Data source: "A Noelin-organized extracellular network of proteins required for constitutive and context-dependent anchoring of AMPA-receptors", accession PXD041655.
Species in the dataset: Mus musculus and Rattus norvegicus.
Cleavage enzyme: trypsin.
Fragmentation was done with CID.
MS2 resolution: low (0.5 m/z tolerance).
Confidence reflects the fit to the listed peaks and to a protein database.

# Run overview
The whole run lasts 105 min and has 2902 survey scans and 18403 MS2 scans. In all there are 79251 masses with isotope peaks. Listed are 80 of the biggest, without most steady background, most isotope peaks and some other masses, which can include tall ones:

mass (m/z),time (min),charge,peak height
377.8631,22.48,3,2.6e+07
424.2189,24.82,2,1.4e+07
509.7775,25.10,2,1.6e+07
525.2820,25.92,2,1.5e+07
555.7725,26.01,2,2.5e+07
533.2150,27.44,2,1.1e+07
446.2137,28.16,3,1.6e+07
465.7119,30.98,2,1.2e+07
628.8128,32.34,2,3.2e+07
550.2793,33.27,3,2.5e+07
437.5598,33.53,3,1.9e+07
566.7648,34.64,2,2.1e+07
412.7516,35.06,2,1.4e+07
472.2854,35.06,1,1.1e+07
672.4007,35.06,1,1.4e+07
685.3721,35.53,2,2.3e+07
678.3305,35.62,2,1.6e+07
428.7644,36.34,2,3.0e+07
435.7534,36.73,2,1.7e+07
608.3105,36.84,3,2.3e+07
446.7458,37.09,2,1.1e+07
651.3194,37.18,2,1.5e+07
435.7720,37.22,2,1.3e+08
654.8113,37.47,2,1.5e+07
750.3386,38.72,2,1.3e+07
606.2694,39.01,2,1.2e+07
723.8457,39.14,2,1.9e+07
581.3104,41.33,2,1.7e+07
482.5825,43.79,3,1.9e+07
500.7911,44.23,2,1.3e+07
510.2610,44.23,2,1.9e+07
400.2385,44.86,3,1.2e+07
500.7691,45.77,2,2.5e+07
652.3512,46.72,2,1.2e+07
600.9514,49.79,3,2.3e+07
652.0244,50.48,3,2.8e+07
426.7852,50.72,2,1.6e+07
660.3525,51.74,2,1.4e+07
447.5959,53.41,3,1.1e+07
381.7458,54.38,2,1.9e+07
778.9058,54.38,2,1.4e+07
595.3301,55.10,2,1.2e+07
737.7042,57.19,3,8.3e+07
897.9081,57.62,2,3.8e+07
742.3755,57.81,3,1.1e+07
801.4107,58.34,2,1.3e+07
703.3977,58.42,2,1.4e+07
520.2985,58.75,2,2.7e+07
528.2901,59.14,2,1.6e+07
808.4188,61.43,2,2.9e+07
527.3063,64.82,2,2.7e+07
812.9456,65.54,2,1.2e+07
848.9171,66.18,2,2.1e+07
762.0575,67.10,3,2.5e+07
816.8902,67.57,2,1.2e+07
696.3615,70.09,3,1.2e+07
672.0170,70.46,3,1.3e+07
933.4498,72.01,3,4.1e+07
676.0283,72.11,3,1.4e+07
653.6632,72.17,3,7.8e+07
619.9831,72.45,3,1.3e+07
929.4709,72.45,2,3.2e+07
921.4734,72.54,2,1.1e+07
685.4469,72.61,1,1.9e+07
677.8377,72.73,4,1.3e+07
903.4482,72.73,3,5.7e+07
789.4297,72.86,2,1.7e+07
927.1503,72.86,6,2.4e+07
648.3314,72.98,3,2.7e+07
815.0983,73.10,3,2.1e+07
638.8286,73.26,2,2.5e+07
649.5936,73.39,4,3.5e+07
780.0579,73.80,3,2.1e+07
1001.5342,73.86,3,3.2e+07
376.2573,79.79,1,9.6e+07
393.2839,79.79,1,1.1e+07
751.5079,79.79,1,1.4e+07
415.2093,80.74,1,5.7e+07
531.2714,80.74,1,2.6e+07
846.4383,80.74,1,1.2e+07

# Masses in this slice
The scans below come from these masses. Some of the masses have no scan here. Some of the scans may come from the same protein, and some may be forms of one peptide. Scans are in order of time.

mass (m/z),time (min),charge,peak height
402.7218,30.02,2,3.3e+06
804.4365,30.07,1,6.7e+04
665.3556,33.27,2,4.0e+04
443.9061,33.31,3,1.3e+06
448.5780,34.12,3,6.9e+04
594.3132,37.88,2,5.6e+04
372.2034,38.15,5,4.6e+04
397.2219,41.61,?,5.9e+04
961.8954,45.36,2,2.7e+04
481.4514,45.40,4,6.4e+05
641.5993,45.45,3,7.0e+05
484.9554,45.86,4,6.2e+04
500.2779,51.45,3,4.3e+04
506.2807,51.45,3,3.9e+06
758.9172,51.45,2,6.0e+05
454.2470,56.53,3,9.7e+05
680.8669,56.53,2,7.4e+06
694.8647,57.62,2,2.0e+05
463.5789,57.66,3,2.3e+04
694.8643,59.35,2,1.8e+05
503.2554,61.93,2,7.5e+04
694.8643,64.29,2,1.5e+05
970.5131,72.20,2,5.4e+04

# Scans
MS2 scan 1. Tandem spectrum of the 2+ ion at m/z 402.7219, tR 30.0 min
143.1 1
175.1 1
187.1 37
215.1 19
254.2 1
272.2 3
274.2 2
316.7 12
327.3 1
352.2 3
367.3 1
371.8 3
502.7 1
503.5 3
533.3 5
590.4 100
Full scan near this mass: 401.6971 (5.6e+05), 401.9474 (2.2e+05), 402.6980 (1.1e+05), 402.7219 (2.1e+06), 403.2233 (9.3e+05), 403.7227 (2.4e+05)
Matches:
- TLGMQVR: very strong, 98%
From: Monoacylglycerol lipase ABHD6 (Abhd6, Q8R2Y0)
Peak assignments: 274.2 (y2) | 533.3 (y4) | 590.4 (y5) | 352.2 (y6^2) | 215.1 (b2) | 272.2 (b3) | 187.1 (a2)

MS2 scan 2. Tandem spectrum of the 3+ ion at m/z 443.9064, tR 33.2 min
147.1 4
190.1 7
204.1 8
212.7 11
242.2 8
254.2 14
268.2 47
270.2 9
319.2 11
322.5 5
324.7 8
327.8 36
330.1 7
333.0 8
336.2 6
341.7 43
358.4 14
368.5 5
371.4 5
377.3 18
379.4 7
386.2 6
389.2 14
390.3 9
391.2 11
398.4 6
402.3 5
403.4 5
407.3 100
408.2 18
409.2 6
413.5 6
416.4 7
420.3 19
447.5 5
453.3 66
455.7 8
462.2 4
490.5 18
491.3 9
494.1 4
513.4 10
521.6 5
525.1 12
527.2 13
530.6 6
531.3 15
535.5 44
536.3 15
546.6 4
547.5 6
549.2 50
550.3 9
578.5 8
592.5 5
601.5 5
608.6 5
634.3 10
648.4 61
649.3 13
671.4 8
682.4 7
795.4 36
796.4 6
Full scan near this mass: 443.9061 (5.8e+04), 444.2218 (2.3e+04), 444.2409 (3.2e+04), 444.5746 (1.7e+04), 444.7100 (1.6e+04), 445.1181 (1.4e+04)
Matches:
- RIHQFVEC[+57.0215]LK: very strong, 99%
From: Monoacylglycerol lipase ABHD6 (Abhd6, Q8R2Y0)
Peak assignments: 147.1 (y1) | 420.3 (y3) | 549.2 (y4) | 648.4 (y5) | 324.7 (y5^2) | 795.4 (y6) | 398.4 (y6^2) | 462.2 (y7^2) | 270.2 (b2) | 407.3 (b3) | 268.2 (b4^2) | 682.4 (b5) | 341.7 (b5^2) | 391.2 (b6^2) | 592.5 (b9^2) | 578.5 (y9-H2O^2) | 531.3 (y4-H2O or y8^2) | 535.5 (b8^2 or b4) | 408.2 (b3 iso1) | 550.3 (y4 iso1) | 649.3 (y5 iso1) | 796.4 (y6 iso1)

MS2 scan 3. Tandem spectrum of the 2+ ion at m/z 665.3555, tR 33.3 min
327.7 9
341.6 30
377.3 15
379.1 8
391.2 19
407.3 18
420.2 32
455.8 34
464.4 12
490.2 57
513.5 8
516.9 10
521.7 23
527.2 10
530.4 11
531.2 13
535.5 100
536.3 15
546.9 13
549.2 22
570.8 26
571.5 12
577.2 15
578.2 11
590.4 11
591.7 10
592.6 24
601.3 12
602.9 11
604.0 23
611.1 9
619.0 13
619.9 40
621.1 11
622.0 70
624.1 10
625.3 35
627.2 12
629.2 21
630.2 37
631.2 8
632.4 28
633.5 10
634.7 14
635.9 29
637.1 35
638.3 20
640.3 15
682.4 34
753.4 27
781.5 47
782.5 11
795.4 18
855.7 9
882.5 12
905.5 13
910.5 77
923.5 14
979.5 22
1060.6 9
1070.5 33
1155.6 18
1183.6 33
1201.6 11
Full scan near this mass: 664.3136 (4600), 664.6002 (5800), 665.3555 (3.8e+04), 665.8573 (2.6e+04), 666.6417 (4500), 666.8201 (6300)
Same neutral mass as scan 2, in a different charge state and at about the same time. Shared peaks include scan 2's b3, b5, y3, y4 and y6.
Matches:
- RIHQFVEC[+57.0215]LK: very strong, 99%
From: Monoacylglycerol lipase ABHD6 (Abhd6, Q8R2Y0)
Peak assignments: 420.2 (y3) | 549.2 (y4) | 795.4 (y6) | 923.5 (y7) | 1060.6 (y8) | 407.3 (b3) | 682.4 (b5) | 781.5 (b6) | 910.5 (b7) | 455.8 (b7^2) | 1070.5 (b8) | 1183.6 (b9) | 905.5 (y7-H2O) | 882.5 (a7) | 531.2 (y4-H2O or y8^2) | 1155.6 (y9-H2O or a9) | 782.5 (b6 iso1)

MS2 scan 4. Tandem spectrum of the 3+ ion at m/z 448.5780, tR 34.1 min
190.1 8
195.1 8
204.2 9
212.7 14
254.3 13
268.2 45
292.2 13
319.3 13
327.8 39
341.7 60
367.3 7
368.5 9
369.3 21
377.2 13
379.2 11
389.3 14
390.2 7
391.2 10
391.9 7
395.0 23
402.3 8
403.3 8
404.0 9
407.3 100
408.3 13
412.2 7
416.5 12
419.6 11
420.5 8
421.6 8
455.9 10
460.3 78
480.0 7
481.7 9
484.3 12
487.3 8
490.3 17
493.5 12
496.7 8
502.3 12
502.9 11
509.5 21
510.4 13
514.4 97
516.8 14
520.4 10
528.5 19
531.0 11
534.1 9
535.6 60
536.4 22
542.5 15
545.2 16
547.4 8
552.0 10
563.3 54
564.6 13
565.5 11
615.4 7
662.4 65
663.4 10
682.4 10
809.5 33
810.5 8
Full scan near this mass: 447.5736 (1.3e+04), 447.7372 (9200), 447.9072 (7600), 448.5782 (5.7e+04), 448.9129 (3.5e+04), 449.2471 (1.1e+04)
Compared with scan 2, this peptide measures about 14.01 Da heavier. Recurring here: that scan's b3, b4^2, b5, b5^2 and b6^2. Shifted by that mass: scan 2's y4 to 563.3, y5 to 662.4, y6 to 809.5.
Matches:
- RIHQFVEC[+71.0371]LK: strong, 90%
From: Monoacylglycerol lipase ABHD6 (Abhd6, Q8R2Y0)
Peak assignments: 563.3 (y4) | 662.4 (y5) | 809.5 (y6) | 407.3 (b3) | 204.2 (b3^2) | 268.2 (b4^2) | 682.4 (b5) | 341.7 (b5^2) | 391.2 (b6^2) | 455.9 (b7^2) | 389.3 (b3-H2O) | 408.3 (b3 iso1) | 663.4 (y5 iso1) | 810.5 (y6 iso1)

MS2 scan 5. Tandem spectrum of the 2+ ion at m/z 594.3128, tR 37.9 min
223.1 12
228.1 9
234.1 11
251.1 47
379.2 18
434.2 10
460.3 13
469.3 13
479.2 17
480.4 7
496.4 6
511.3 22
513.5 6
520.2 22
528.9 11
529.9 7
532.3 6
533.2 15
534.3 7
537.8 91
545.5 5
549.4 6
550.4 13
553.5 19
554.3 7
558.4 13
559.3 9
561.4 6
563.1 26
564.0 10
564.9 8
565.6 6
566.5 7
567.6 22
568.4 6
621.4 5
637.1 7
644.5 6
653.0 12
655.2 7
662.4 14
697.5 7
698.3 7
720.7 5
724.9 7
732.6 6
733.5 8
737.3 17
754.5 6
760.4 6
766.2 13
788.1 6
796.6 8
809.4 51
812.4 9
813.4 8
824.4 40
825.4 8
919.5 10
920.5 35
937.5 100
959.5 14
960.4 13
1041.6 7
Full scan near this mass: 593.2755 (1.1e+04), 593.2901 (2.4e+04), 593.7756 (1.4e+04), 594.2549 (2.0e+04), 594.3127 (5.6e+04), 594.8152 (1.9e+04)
Against scan 4, the neutral mass is about 156.10 Da lighter. Shared peaks include scan 4's y4, y5 and y6. Moved by the same mass: scan 4's b3 to 251.1 (b2 here).
Matches:
- IHQFVEC[+71.0371]LK: moderate, 75%
From: Monoacylglycerol lipase ABHD6 (Abhd6, Q8R2Y0), if the peptide is right
Peak assignments: 434.2 (y3) | 563.1 (y4) | 662.4 (y5) | 809.4 (y6) | 937.5 (y7) | 469.3 (y7^2) | 537.8 (y8^2) | 251.1 (b2) | 379.2 (b3) | 754.5 (b6) | 1041.6 (b8) | 919.5 (y7-H2O) | 920.5 (y7-NH3) | 737.3 (b6-NH3) | 223.1 (a2) | 564.0 (y4 iso1)

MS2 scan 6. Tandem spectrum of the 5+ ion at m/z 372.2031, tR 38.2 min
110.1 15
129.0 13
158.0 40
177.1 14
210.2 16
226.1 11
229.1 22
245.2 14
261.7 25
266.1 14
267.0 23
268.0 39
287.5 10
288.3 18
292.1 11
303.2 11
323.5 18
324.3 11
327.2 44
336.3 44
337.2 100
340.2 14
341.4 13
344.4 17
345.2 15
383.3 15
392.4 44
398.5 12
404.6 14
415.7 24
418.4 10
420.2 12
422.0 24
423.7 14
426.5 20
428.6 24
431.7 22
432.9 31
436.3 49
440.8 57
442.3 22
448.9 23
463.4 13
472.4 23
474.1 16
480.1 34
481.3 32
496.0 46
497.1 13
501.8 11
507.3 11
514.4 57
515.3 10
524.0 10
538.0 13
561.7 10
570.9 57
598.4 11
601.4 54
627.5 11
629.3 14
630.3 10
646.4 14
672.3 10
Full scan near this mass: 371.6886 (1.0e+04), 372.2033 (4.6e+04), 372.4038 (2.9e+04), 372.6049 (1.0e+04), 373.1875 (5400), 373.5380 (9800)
Matches:
- PGHKPSILMLHGFSAHK: very strong, 99%
From: Monoacylglycerol lipase ABHD6 (Abhd6, Q8R2Y0)
Peak assignments: 442.3 (y4) | 646.4 (y6) | 392.4 (y7^2) | 448.9 (y8^2) | 514.4 (y9^2) | 570.9 (y10^2) | 627.5 (y11^2) | 480.1 (y13^3) | 292.1 (b3) | 420.2 (b4) | 415.7 (b8^2) | 481.3 (b9^2) | 538.0 (b10^2) | 337.2 (y3-H2O) | 110.1 (imm(H))

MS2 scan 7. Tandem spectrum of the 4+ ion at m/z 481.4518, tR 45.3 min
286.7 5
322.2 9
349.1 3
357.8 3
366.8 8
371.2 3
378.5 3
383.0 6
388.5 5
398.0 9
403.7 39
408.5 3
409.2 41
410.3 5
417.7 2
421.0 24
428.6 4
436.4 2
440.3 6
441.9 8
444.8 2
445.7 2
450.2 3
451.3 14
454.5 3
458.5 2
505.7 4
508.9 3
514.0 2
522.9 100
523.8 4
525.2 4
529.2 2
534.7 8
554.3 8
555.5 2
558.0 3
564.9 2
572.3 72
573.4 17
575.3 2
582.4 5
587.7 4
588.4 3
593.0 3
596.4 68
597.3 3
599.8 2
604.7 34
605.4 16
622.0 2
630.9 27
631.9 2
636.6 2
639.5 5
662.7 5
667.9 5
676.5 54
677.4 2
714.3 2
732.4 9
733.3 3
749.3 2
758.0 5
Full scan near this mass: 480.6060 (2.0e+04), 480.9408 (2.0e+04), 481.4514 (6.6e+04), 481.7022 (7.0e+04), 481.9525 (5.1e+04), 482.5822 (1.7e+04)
Matches:
- YAHHEDYQFC[+57.0215]YSFR: very strong, 99%
From: Monoacylglycerol lipase ABHD6 (Abhd6, Q8R2Y0)
Peak assignments: 322.2 (y2) | 409.2 (y3) | 572.3 (y4) | 732.4 (y5) | 366.8 (y5^2) | 522.9 (b8^2) | 596.4 (b9^2) | 398.0 (b9^3) | 676.5 (b10^2) | 451.3 (b10^3) | 410.3 (y3 iso1) | 573.4 (y4 iso1) | 733.3 (y5 iso1)

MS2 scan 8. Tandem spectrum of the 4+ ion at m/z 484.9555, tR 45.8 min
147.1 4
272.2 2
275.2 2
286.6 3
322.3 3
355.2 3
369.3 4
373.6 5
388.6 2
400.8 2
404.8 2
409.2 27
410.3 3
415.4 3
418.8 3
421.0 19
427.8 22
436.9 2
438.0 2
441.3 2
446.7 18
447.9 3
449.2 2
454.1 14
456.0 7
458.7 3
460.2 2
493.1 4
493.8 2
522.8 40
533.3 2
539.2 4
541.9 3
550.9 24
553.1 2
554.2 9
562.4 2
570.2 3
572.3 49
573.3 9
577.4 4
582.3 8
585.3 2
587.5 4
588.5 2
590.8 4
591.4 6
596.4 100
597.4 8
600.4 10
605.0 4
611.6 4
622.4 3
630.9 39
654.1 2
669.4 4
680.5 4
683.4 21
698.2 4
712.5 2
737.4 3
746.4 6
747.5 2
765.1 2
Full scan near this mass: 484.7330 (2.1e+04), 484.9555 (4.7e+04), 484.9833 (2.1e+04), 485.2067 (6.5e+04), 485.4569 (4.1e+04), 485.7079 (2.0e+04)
Against scan 7, this peptide measures about 14.01 Da heavier. Recurring here: that scan's b9^2, y2, y3 and y4. Moved by the same mass, divided by the ion's charge: that scan's b10^2 to 683.4, y5 to 746.4.
Matches:
- YAHHEDYQFC[+71.0371]YSFR: strong, 90%
From: Monoacylglycerol lipase ABHD6 (Abhd6, Q8R2Y0)
Peak assignments: 322.3 (y2) | 409.2 (y3) | 572.3 (y4) | 746.4 (y5) | 596.4 (b9^2) | 683.4 (b10^2) | 554.2 (y4-H2O) | 522.8 (b8^2 or y11^3) | 410.3 (y3 iso1) | 573.3 (y4 iso1) | 747.5 (y5 iso1)

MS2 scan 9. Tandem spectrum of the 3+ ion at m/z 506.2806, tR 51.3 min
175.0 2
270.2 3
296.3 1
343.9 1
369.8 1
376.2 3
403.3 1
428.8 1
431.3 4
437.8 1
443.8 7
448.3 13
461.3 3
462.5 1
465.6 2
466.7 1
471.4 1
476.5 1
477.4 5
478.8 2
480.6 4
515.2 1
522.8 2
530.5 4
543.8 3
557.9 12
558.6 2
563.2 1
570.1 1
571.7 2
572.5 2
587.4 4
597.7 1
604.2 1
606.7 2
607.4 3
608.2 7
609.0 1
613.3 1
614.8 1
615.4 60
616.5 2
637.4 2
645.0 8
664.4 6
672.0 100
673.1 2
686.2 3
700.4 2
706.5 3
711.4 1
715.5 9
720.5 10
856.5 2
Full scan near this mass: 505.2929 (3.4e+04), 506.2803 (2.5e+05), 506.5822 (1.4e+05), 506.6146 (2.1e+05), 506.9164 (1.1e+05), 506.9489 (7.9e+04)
Matches:
- SSLDDLSIVGQVKR: very strong, 99%
From: Monoacylglycerol lipase ABHD6 (Abhd6, Q8R2Y0)
Peak assignments: 587.4 (y5) | 686.2 (y6) | 443.8 (y8^2) | 557.9 (y10^2) | 615.4 (y11^2) | 448.3 (y12^3) | 715.5 (y13^2) | 477.4 (y13^3) | 706.5 (y13-H2O^2) | 270.2 (b3-H2O) | 672.0 (y12^2 or b13^2)

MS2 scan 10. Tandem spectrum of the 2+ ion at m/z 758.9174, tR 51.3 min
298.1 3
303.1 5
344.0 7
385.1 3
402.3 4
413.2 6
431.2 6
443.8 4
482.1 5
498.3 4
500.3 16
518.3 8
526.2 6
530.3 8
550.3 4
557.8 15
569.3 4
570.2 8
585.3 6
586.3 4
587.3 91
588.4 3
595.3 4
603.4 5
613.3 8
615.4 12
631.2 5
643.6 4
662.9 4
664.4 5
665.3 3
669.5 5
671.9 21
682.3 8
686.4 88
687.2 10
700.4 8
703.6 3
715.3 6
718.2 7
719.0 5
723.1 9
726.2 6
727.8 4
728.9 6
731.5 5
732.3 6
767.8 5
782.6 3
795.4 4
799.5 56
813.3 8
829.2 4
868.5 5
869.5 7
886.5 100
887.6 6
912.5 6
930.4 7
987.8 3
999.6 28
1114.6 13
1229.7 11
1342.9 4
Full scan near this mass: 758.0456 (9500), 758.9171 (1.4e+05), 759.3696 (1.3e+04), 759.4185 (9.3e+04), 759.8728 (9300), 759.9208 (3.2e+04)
Same neutral mass as scan 9, in a different charge state and at about the same time. Recurring here: that scan's y5, y6, y8^2, y10^2 and y11^2.
Matches:
- SSLDDLSIVGQVKR: very strong, 99%
From: Monoacylglycerol lipase ABHD6 (Abhd6, Q8R2Y0)
Peak assignments: 303.1 (y2) | 402.3 (y3) | 530.3 (y4) | 587.3 (y5) | 686.4 (y6) | 799.5 (y7) | 886.5 (y8) | 443.8 (y8^2) | 999.6 (y9) | 1114.6 (y10) | 557.8 (y10^2) | 1229.7 (y11) | 615.4 (y11^2) | 518.3 (b5) | 631.2 (b6) | 718.2 (b7) | 930.4 (b9) | 569.3 (y5-H2O) | 570.2 (y5-NH3) | 669.5 (y6-NH3) | 868.5 (y8-H2O) | 869.5 (y8-NH3) | 385.1 (b4-H2O) | 613.3 (b6-H2O) | 700.4 (b7-H2O) | 813.3 (b8-H2O) | 912.5 (b9-H2O) | 603.4 (a6) | 500.3 (b5-H2O or y9^2) | 671.9 (y12^2 or b13^2) | 588.4 (y5 iso1) | 887.6 (y8 iso1)

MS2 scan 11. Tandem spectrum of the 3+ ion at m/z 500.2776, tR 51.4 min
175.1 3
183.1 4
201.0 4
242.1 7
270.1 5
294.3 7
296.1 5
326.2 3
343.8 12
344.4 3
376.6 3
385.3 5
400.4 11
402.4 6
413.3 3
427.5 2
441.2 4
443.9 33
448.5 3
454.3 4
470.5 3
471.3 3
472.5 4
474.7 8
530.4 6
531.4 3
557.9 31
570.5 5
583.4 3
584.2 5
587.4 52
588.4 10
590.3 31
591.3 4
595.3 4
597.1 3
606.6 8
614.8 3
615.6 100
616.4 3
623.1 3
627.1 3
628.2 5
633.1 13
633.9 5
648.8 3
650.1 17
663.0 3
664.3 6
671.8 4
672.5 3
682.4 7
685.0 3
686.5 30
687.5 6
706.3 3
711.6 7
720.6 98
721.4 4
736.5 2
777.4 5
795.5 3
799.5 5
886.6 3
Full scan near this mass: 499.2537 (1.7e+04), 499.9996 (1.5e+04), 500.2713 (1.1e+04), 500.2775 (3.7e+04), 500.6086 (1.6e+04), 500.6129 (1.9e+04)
Relative to scan 9, the neutral mass is about 18.01 Da lighter. Shared peaks include scan 9's y5, y6, y8^2, y10^2 and y11^2.
Matches:
- SS[-18.0106]LDDLSIVGQVKR: moderate, 65%
- S[-18.0106]SLDDLSIVGQVKR: very weak, 15%
Same sequence; the site is what is uncertain.
From: Monoacylglycerol lipase ABHD6 (Abhd6, Q8R2Y0)
Peak assignments for the leading candidate: 175.1 (y1) | 402.4 (y3) | 530.4 (y4) | 587.4 (y5) | 686.5 (y6) | 343.8 (y6^2) | 799.5 (y7) | 400.4 (y7^2) | 886.6 (y8) | 443.9 (y8^2) | 557.9 (y10^2) | 615.6 (y11^2) | 270.1 (b3) | 606.6 (y11-H2O^2) | 595.3 (b6-H2O) | 682.4 (b7-H2O) | 590.3 (b12-H2O^2) | 242.1 (a3) | 531.4 (y4 iso1) | 588.4 (y5 iso1) | 687.5 (y6 iso1)

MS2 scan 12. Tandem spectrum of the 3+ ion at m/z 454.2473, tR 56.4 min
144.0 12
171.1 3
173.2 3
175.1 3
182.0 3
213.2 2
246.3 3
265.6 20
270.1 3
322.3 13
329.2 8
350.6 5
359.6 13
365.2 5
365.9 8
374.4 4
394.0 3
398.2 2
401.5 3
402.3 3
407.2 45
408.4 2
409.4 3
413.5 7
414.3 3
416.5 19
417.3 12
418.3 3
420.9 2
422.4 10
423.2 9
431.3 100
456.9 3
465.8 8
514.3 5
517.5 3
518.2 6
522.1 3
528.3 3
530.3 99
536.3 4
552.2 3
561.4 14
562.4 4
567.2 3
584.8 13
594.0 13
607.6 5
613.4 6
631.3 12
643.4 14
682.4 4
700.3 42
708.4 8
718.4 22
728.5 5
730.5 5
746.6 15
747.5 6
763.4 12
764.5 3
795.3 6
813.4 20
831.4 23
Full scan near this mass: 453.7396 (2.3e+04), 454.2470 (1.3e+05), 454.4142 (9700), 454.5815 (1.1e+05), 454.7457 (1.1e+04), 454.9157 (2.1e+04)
Compared with scan 9, this peptide measures about 156.10 Da lighter. Moved by the same mass, divided by the ion's charge: that scan's y5 to 431.3 (y4 here), y6 to 530.3 (y5 here), y8^2 to 365.9 (y7^2 here).
Matches:
- SSLDDLSIVGQVK: very strong, 99%
From: Monoacylglycerol lipase ABHD6 (Abhd6, Q8R2Y0)
Peak assignments: 431.3 (y4) | 530.3 (y5) | 265.6 (y5^2) | 643.4 (y6) | 322.3 (y6^2) | 730.5 (y7) | 365.9 (y7^2) | 422.4 (y8^2) | 594.0 (y11^2) | 175.1 (b2) | 518.2 (b5) | 631.3 (b6) | 718.4 (b7) | 359.6 (b7^2) | 831.4 (b8) | 416.5 (b8^2) | 465.8 (b9^2) | 584.8 (y11-H2O^2) | 700.3 (b7-H2O) | 813.4 (b8-H2O) | 407.2 (b8-H2O^2)

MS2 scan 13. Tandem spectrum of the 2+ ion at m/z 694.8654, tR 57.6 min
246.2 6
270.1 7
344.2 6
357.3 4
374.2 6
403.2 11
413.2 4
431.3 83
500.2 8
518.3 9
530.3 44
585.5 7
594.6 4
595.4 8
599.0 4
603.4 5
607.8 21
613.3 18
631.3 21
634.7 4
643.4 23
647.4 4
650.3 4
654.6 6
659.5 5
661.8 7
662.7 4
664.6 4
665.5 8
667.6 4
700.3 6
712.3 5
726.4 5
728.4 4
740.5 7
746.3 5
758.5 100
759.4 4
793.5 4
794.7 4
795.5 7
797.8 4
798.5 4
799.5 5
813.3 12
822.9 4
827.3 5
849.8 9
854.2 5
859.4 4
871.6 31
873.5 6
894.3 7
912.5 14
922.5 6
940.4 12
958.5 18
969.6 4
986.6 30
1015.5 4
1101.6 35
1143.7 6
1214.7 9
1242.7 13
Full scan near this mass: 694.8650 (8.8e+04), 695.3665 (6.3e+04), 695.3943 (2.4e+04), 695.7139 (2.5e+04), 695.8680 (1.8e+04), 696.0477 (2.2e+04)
Relative to scan 12, the neutral mass is about 28.00 Da heavier. Recurring here: that scan's b5, b6, y4, y5 and y6. Shifted by that mass, divided by the ion's charge: that scan's b7 to 746.3, b8 to 859.4, y7 to 758.5, y11^2 to 607.8.
Matches:
- SSLDDLS[+27.9949]IVGQVK: strong, 90%
From: Monoacylglycerol lipase ABHD6 (Abhd6, Q8R2Y0)
Peak assignments: 246.2 (y2) | 374.2 (y3) | 431.3 (y4) | 530.3 (y5) | 643.4 (y6) | 758.5 (y7) | 871.6 (y8) | 986.6 (y9) | 1101.6 (y10) | 1214.7 (y11) | 607.8 (y11^2) | 403.2 (b4) | 518.3 (b5) | 631.3 (b6) | 746.3 (b7) | 859.4 (b8) | 958.5 (b9) | 1015.5 (b10) | 1143.7 (b11) | 1242.7 (b12) | 357.3 (y3-NH3) | 740.5 (y7-H2O) | 969.6 (y9-NH3) | 270.1 (b3-H2O) | 500.2 (b5-H2O) | 613.3 (b6-H2O) | 728.4 (b7-H2O) | 940.4 (b9-H2O) | 603.4 (a6) | 759.4 (y7 iso1)

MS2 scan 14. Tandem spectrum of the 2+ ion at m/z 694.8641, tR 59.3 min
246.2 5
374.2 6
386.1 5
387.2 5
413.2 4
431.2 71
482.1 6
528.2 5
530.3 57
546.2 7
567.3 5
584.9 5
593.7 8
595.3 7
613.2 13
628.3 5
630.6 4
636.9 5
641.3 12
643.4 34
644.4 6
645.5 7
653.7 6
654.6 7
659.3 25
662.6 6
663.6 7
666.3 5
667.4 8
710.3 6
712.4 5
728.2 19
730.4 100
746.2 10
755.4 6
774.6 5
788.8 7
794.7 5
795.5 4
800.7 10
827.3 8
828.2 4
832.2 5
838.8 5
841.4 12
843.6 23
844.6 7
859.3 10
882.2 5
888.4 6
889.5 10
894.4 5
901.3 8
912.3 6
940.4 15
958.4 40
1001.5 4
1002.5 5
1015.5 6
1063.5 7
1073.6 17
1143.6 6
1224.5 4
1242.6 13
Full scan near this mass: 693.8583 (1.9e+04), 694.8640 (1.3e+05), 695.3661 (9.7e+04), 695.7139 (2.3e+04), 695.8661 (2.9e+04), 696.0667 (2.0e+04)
Matches:
- S[+27.9949]SLDDLSIVGQVK: weak, 40%
- SS[+27.9949]LDDLSIVGQVK: very weak, 30%
- [+27.9949]-SSLDDLSIVGQVK: very weak, 15%
Same sequence; the site is what is uncertain.
From: Monoacylglycerol lipase ABHD6 (Abhd6, Q8R2Y0)
Peak assignments for the leading candidate: 246.2 (y2) | 374.2 (y3) | 431.2 (y4) | 530.3 (y5) | 643.4 (y6) | 730.4 (y7) | 843.6 (y8) | 1073.6 (y10) | 593.7 (y11^2) | 546.2 (b5) | 659.3 (b6) | 746.2 (b7) | 859.3 (b8) | 1015.5 (b10) | 1143.6 (b11) | 1242.6 (b12) | 712.4 (y7-H2O) | 641.3 (b6-H2O) | 728.2 (b7-H2O) | 841.4 (b8-H2O) | 940.4 (b9-H2O) | 1224.5 (b12-H2O) | 958.4 (b9 or y9) | 644.4 (y6 iso1) | 844.6 (y8 iso1)

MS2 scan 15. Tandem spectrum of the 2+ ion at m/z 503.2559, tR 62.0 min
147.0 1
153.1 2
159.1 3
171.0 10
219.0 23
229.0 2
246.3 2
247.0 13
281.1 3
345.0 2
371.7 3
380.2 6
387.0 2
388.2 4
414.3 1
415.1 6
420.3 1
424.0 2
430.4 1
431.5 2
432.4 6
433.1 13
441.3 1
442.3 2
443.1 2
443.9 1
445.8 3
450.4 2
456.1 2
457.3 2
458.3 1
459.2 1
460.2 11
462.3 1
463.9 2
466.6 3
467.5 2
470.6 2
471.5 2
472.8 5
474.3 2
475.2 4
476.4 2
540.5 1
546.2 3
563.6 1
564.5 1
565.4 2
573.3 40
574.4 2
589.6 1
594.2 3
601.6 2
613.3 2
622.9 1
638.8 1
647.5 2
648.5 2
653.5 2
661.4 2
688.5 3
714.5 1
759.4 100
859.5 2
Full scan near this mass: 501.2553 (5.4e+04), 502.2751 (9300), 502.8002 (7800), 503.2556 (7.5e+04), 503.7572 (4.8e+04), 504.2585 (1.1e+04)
Matches:
- DMWLS[+27.9949]VVK: strong, 90%
From: Monoacylglycerol lipase ABHD6 (Abhd6, Q8R2Y0)
Peak assignments: 460.2 (y4) | 573.3 (y5) | 759.4 (y6) | 380.2 (y6^2) | 445.8 (y7^2) | 247.0 (b2) | 433.1 (b3) | 546.2 (b4) | 415.1 (b3-H2O) | 219.0 (a2) | 159.1 (imm(W)) | 574.4 (y5 iso1)

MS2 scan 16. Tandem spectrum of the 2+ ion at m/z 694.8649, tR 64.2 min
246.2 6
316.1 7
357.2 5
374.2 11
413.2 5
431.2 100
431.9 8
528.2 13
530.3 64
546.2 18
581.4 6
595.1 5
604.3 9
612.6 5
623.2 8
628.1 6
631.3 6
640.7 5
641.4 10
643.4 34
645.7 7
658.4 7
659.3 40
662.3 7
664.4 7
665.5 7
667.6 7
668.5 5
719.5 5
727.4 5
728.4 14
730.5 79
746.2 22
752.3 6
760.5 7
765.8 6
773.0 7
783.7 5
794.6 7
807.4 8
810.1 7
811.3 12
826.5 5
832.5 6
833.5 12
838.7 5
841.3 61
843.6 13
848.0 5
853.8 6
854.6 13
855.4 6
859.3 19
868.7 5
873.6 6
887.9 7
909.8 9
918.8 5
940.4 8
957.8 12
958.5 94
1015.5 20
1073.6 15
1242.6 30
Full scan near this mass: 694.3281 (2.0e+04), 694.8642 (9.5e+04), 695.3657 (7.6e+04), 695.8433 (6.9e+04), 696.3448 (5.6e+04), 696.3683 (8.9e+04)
Same precursor as scan 13, but 7 min later. A modification may sit on another residue here, which would move the fragments between the two sites. Shared peaks include that scan's b7, b8, b10, b12, y2, y3, y5 and y6.
Matches:
- [+27.9949]-SSLDDLSIVGQVK: weak, 50%
- S[+27.9949]SLDDLSIVGQVK: very weak, 20%
- SS[+27.9949]LDDLSIVGQVK: very weak, 20%
Same sequence; the site is what is uncertain.
From: Monoacylglycerol lipase ABHD6 (Abhd6, Q8R2Y0)
Peak assignments for the leading candidate: 246.2 (y2) | 374.2 (y3) | 530.3 (y5) | 643.4 (y6) | 730.5 (y7) | 843.6 (y8) | 1073.6 (y10) | 316.1 (b3) | 546.2 (b5) | 659.3 (b6) | 746.2 (b7) | 859.3 (b8) | 1015.5 (b10) | 1242.6 (b12) | 357.2 (y3-NH3) | 826.5 (y8-NH3) | 413.2 (b4-H2O) | 528.2 (b5-H2O) | 641.4 (b6-H2O) | 728.4 (b7-H2O) | 841.3 (b8-H2O) | 631.3 (a6) | 431.2 (b4 or y4) | 958.5 (y9 or b9)

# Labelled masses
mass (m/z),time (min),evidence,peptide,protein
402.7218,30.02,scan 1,TLGMQVR,Abhd6
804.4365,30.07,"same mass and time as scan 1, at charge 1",TLGMQVR,Abhd6
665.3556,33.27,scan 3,RIHQFVEC[+57.0215]LK,Abhd6
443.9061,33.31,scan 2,RIHQFVEC[+57.0215]LK,Abhd6
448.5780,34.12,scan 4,RIHQFVEC[+71.0371]LK,Abhd6
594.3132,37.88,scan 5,IHQFVEC[+71.0371]LK (uncertain),"Abhd6, if the peptide is right"
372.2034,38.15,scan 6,PGHKPSILMLHGFSAHK,Abhd6
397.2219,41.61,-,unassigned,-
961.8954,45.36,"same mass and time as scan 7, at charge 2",YAHHEDYQFC[+57.0215]YSFR,Abhd6
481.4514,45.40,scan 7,YAHHEDYQFC[+57.0215]YSFR,Abhd6
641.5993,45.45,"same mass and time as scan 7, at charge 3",YAHHEDYQFC[+57.0215]YSFR,Abhd6
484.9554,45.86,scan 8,YAHHEDYQFC[+71.0371]YSFR,Abhd6
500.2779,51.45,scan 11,SS[-18.0106]LDDLSIVGQVKR (site uncertain),Abhd6
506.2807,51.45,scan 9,SSLDDLSIVGQVKR,Abhd6
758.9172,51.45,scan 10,SSLDDLSIVGQVKR,Abhd6
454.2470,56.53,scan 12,SSLDDLSIVGQVK,Abhd6
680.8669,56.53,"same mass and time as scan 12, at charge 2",SSLDDLSIVGQVK,Abhd6
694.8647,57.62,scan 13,SSLDDLS[+27.9949]IVGQVK,Abhd6
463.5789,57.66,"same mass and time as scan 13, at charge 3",SSLDDLS[+27.9949]IVGQVK,Abhd6
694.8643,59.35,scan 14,S[+27.9949]SLDDLSIVGQVK (site uncertain),Abhd6
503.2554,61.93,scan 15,DMWLS[+27.9949]VVK,Abhd6
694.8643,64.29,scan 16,[+27.9949]-SSLDDLSIVGQVK (site uncertain),Abhd6
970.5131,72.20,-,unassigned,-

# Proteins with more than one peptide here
- Scans 1, 2, 3, 4, 6, 7, 8, 9, 10, 11, 12, 13, 14, 15 and 16: 7 peptides of Monoacylglycerol lipase ABHD6 (Abhd6, Q8R2Y0). These scans cover residues 45-65, 68-92 and 114-136 of its 336 residues. Scan 5 may belong here too.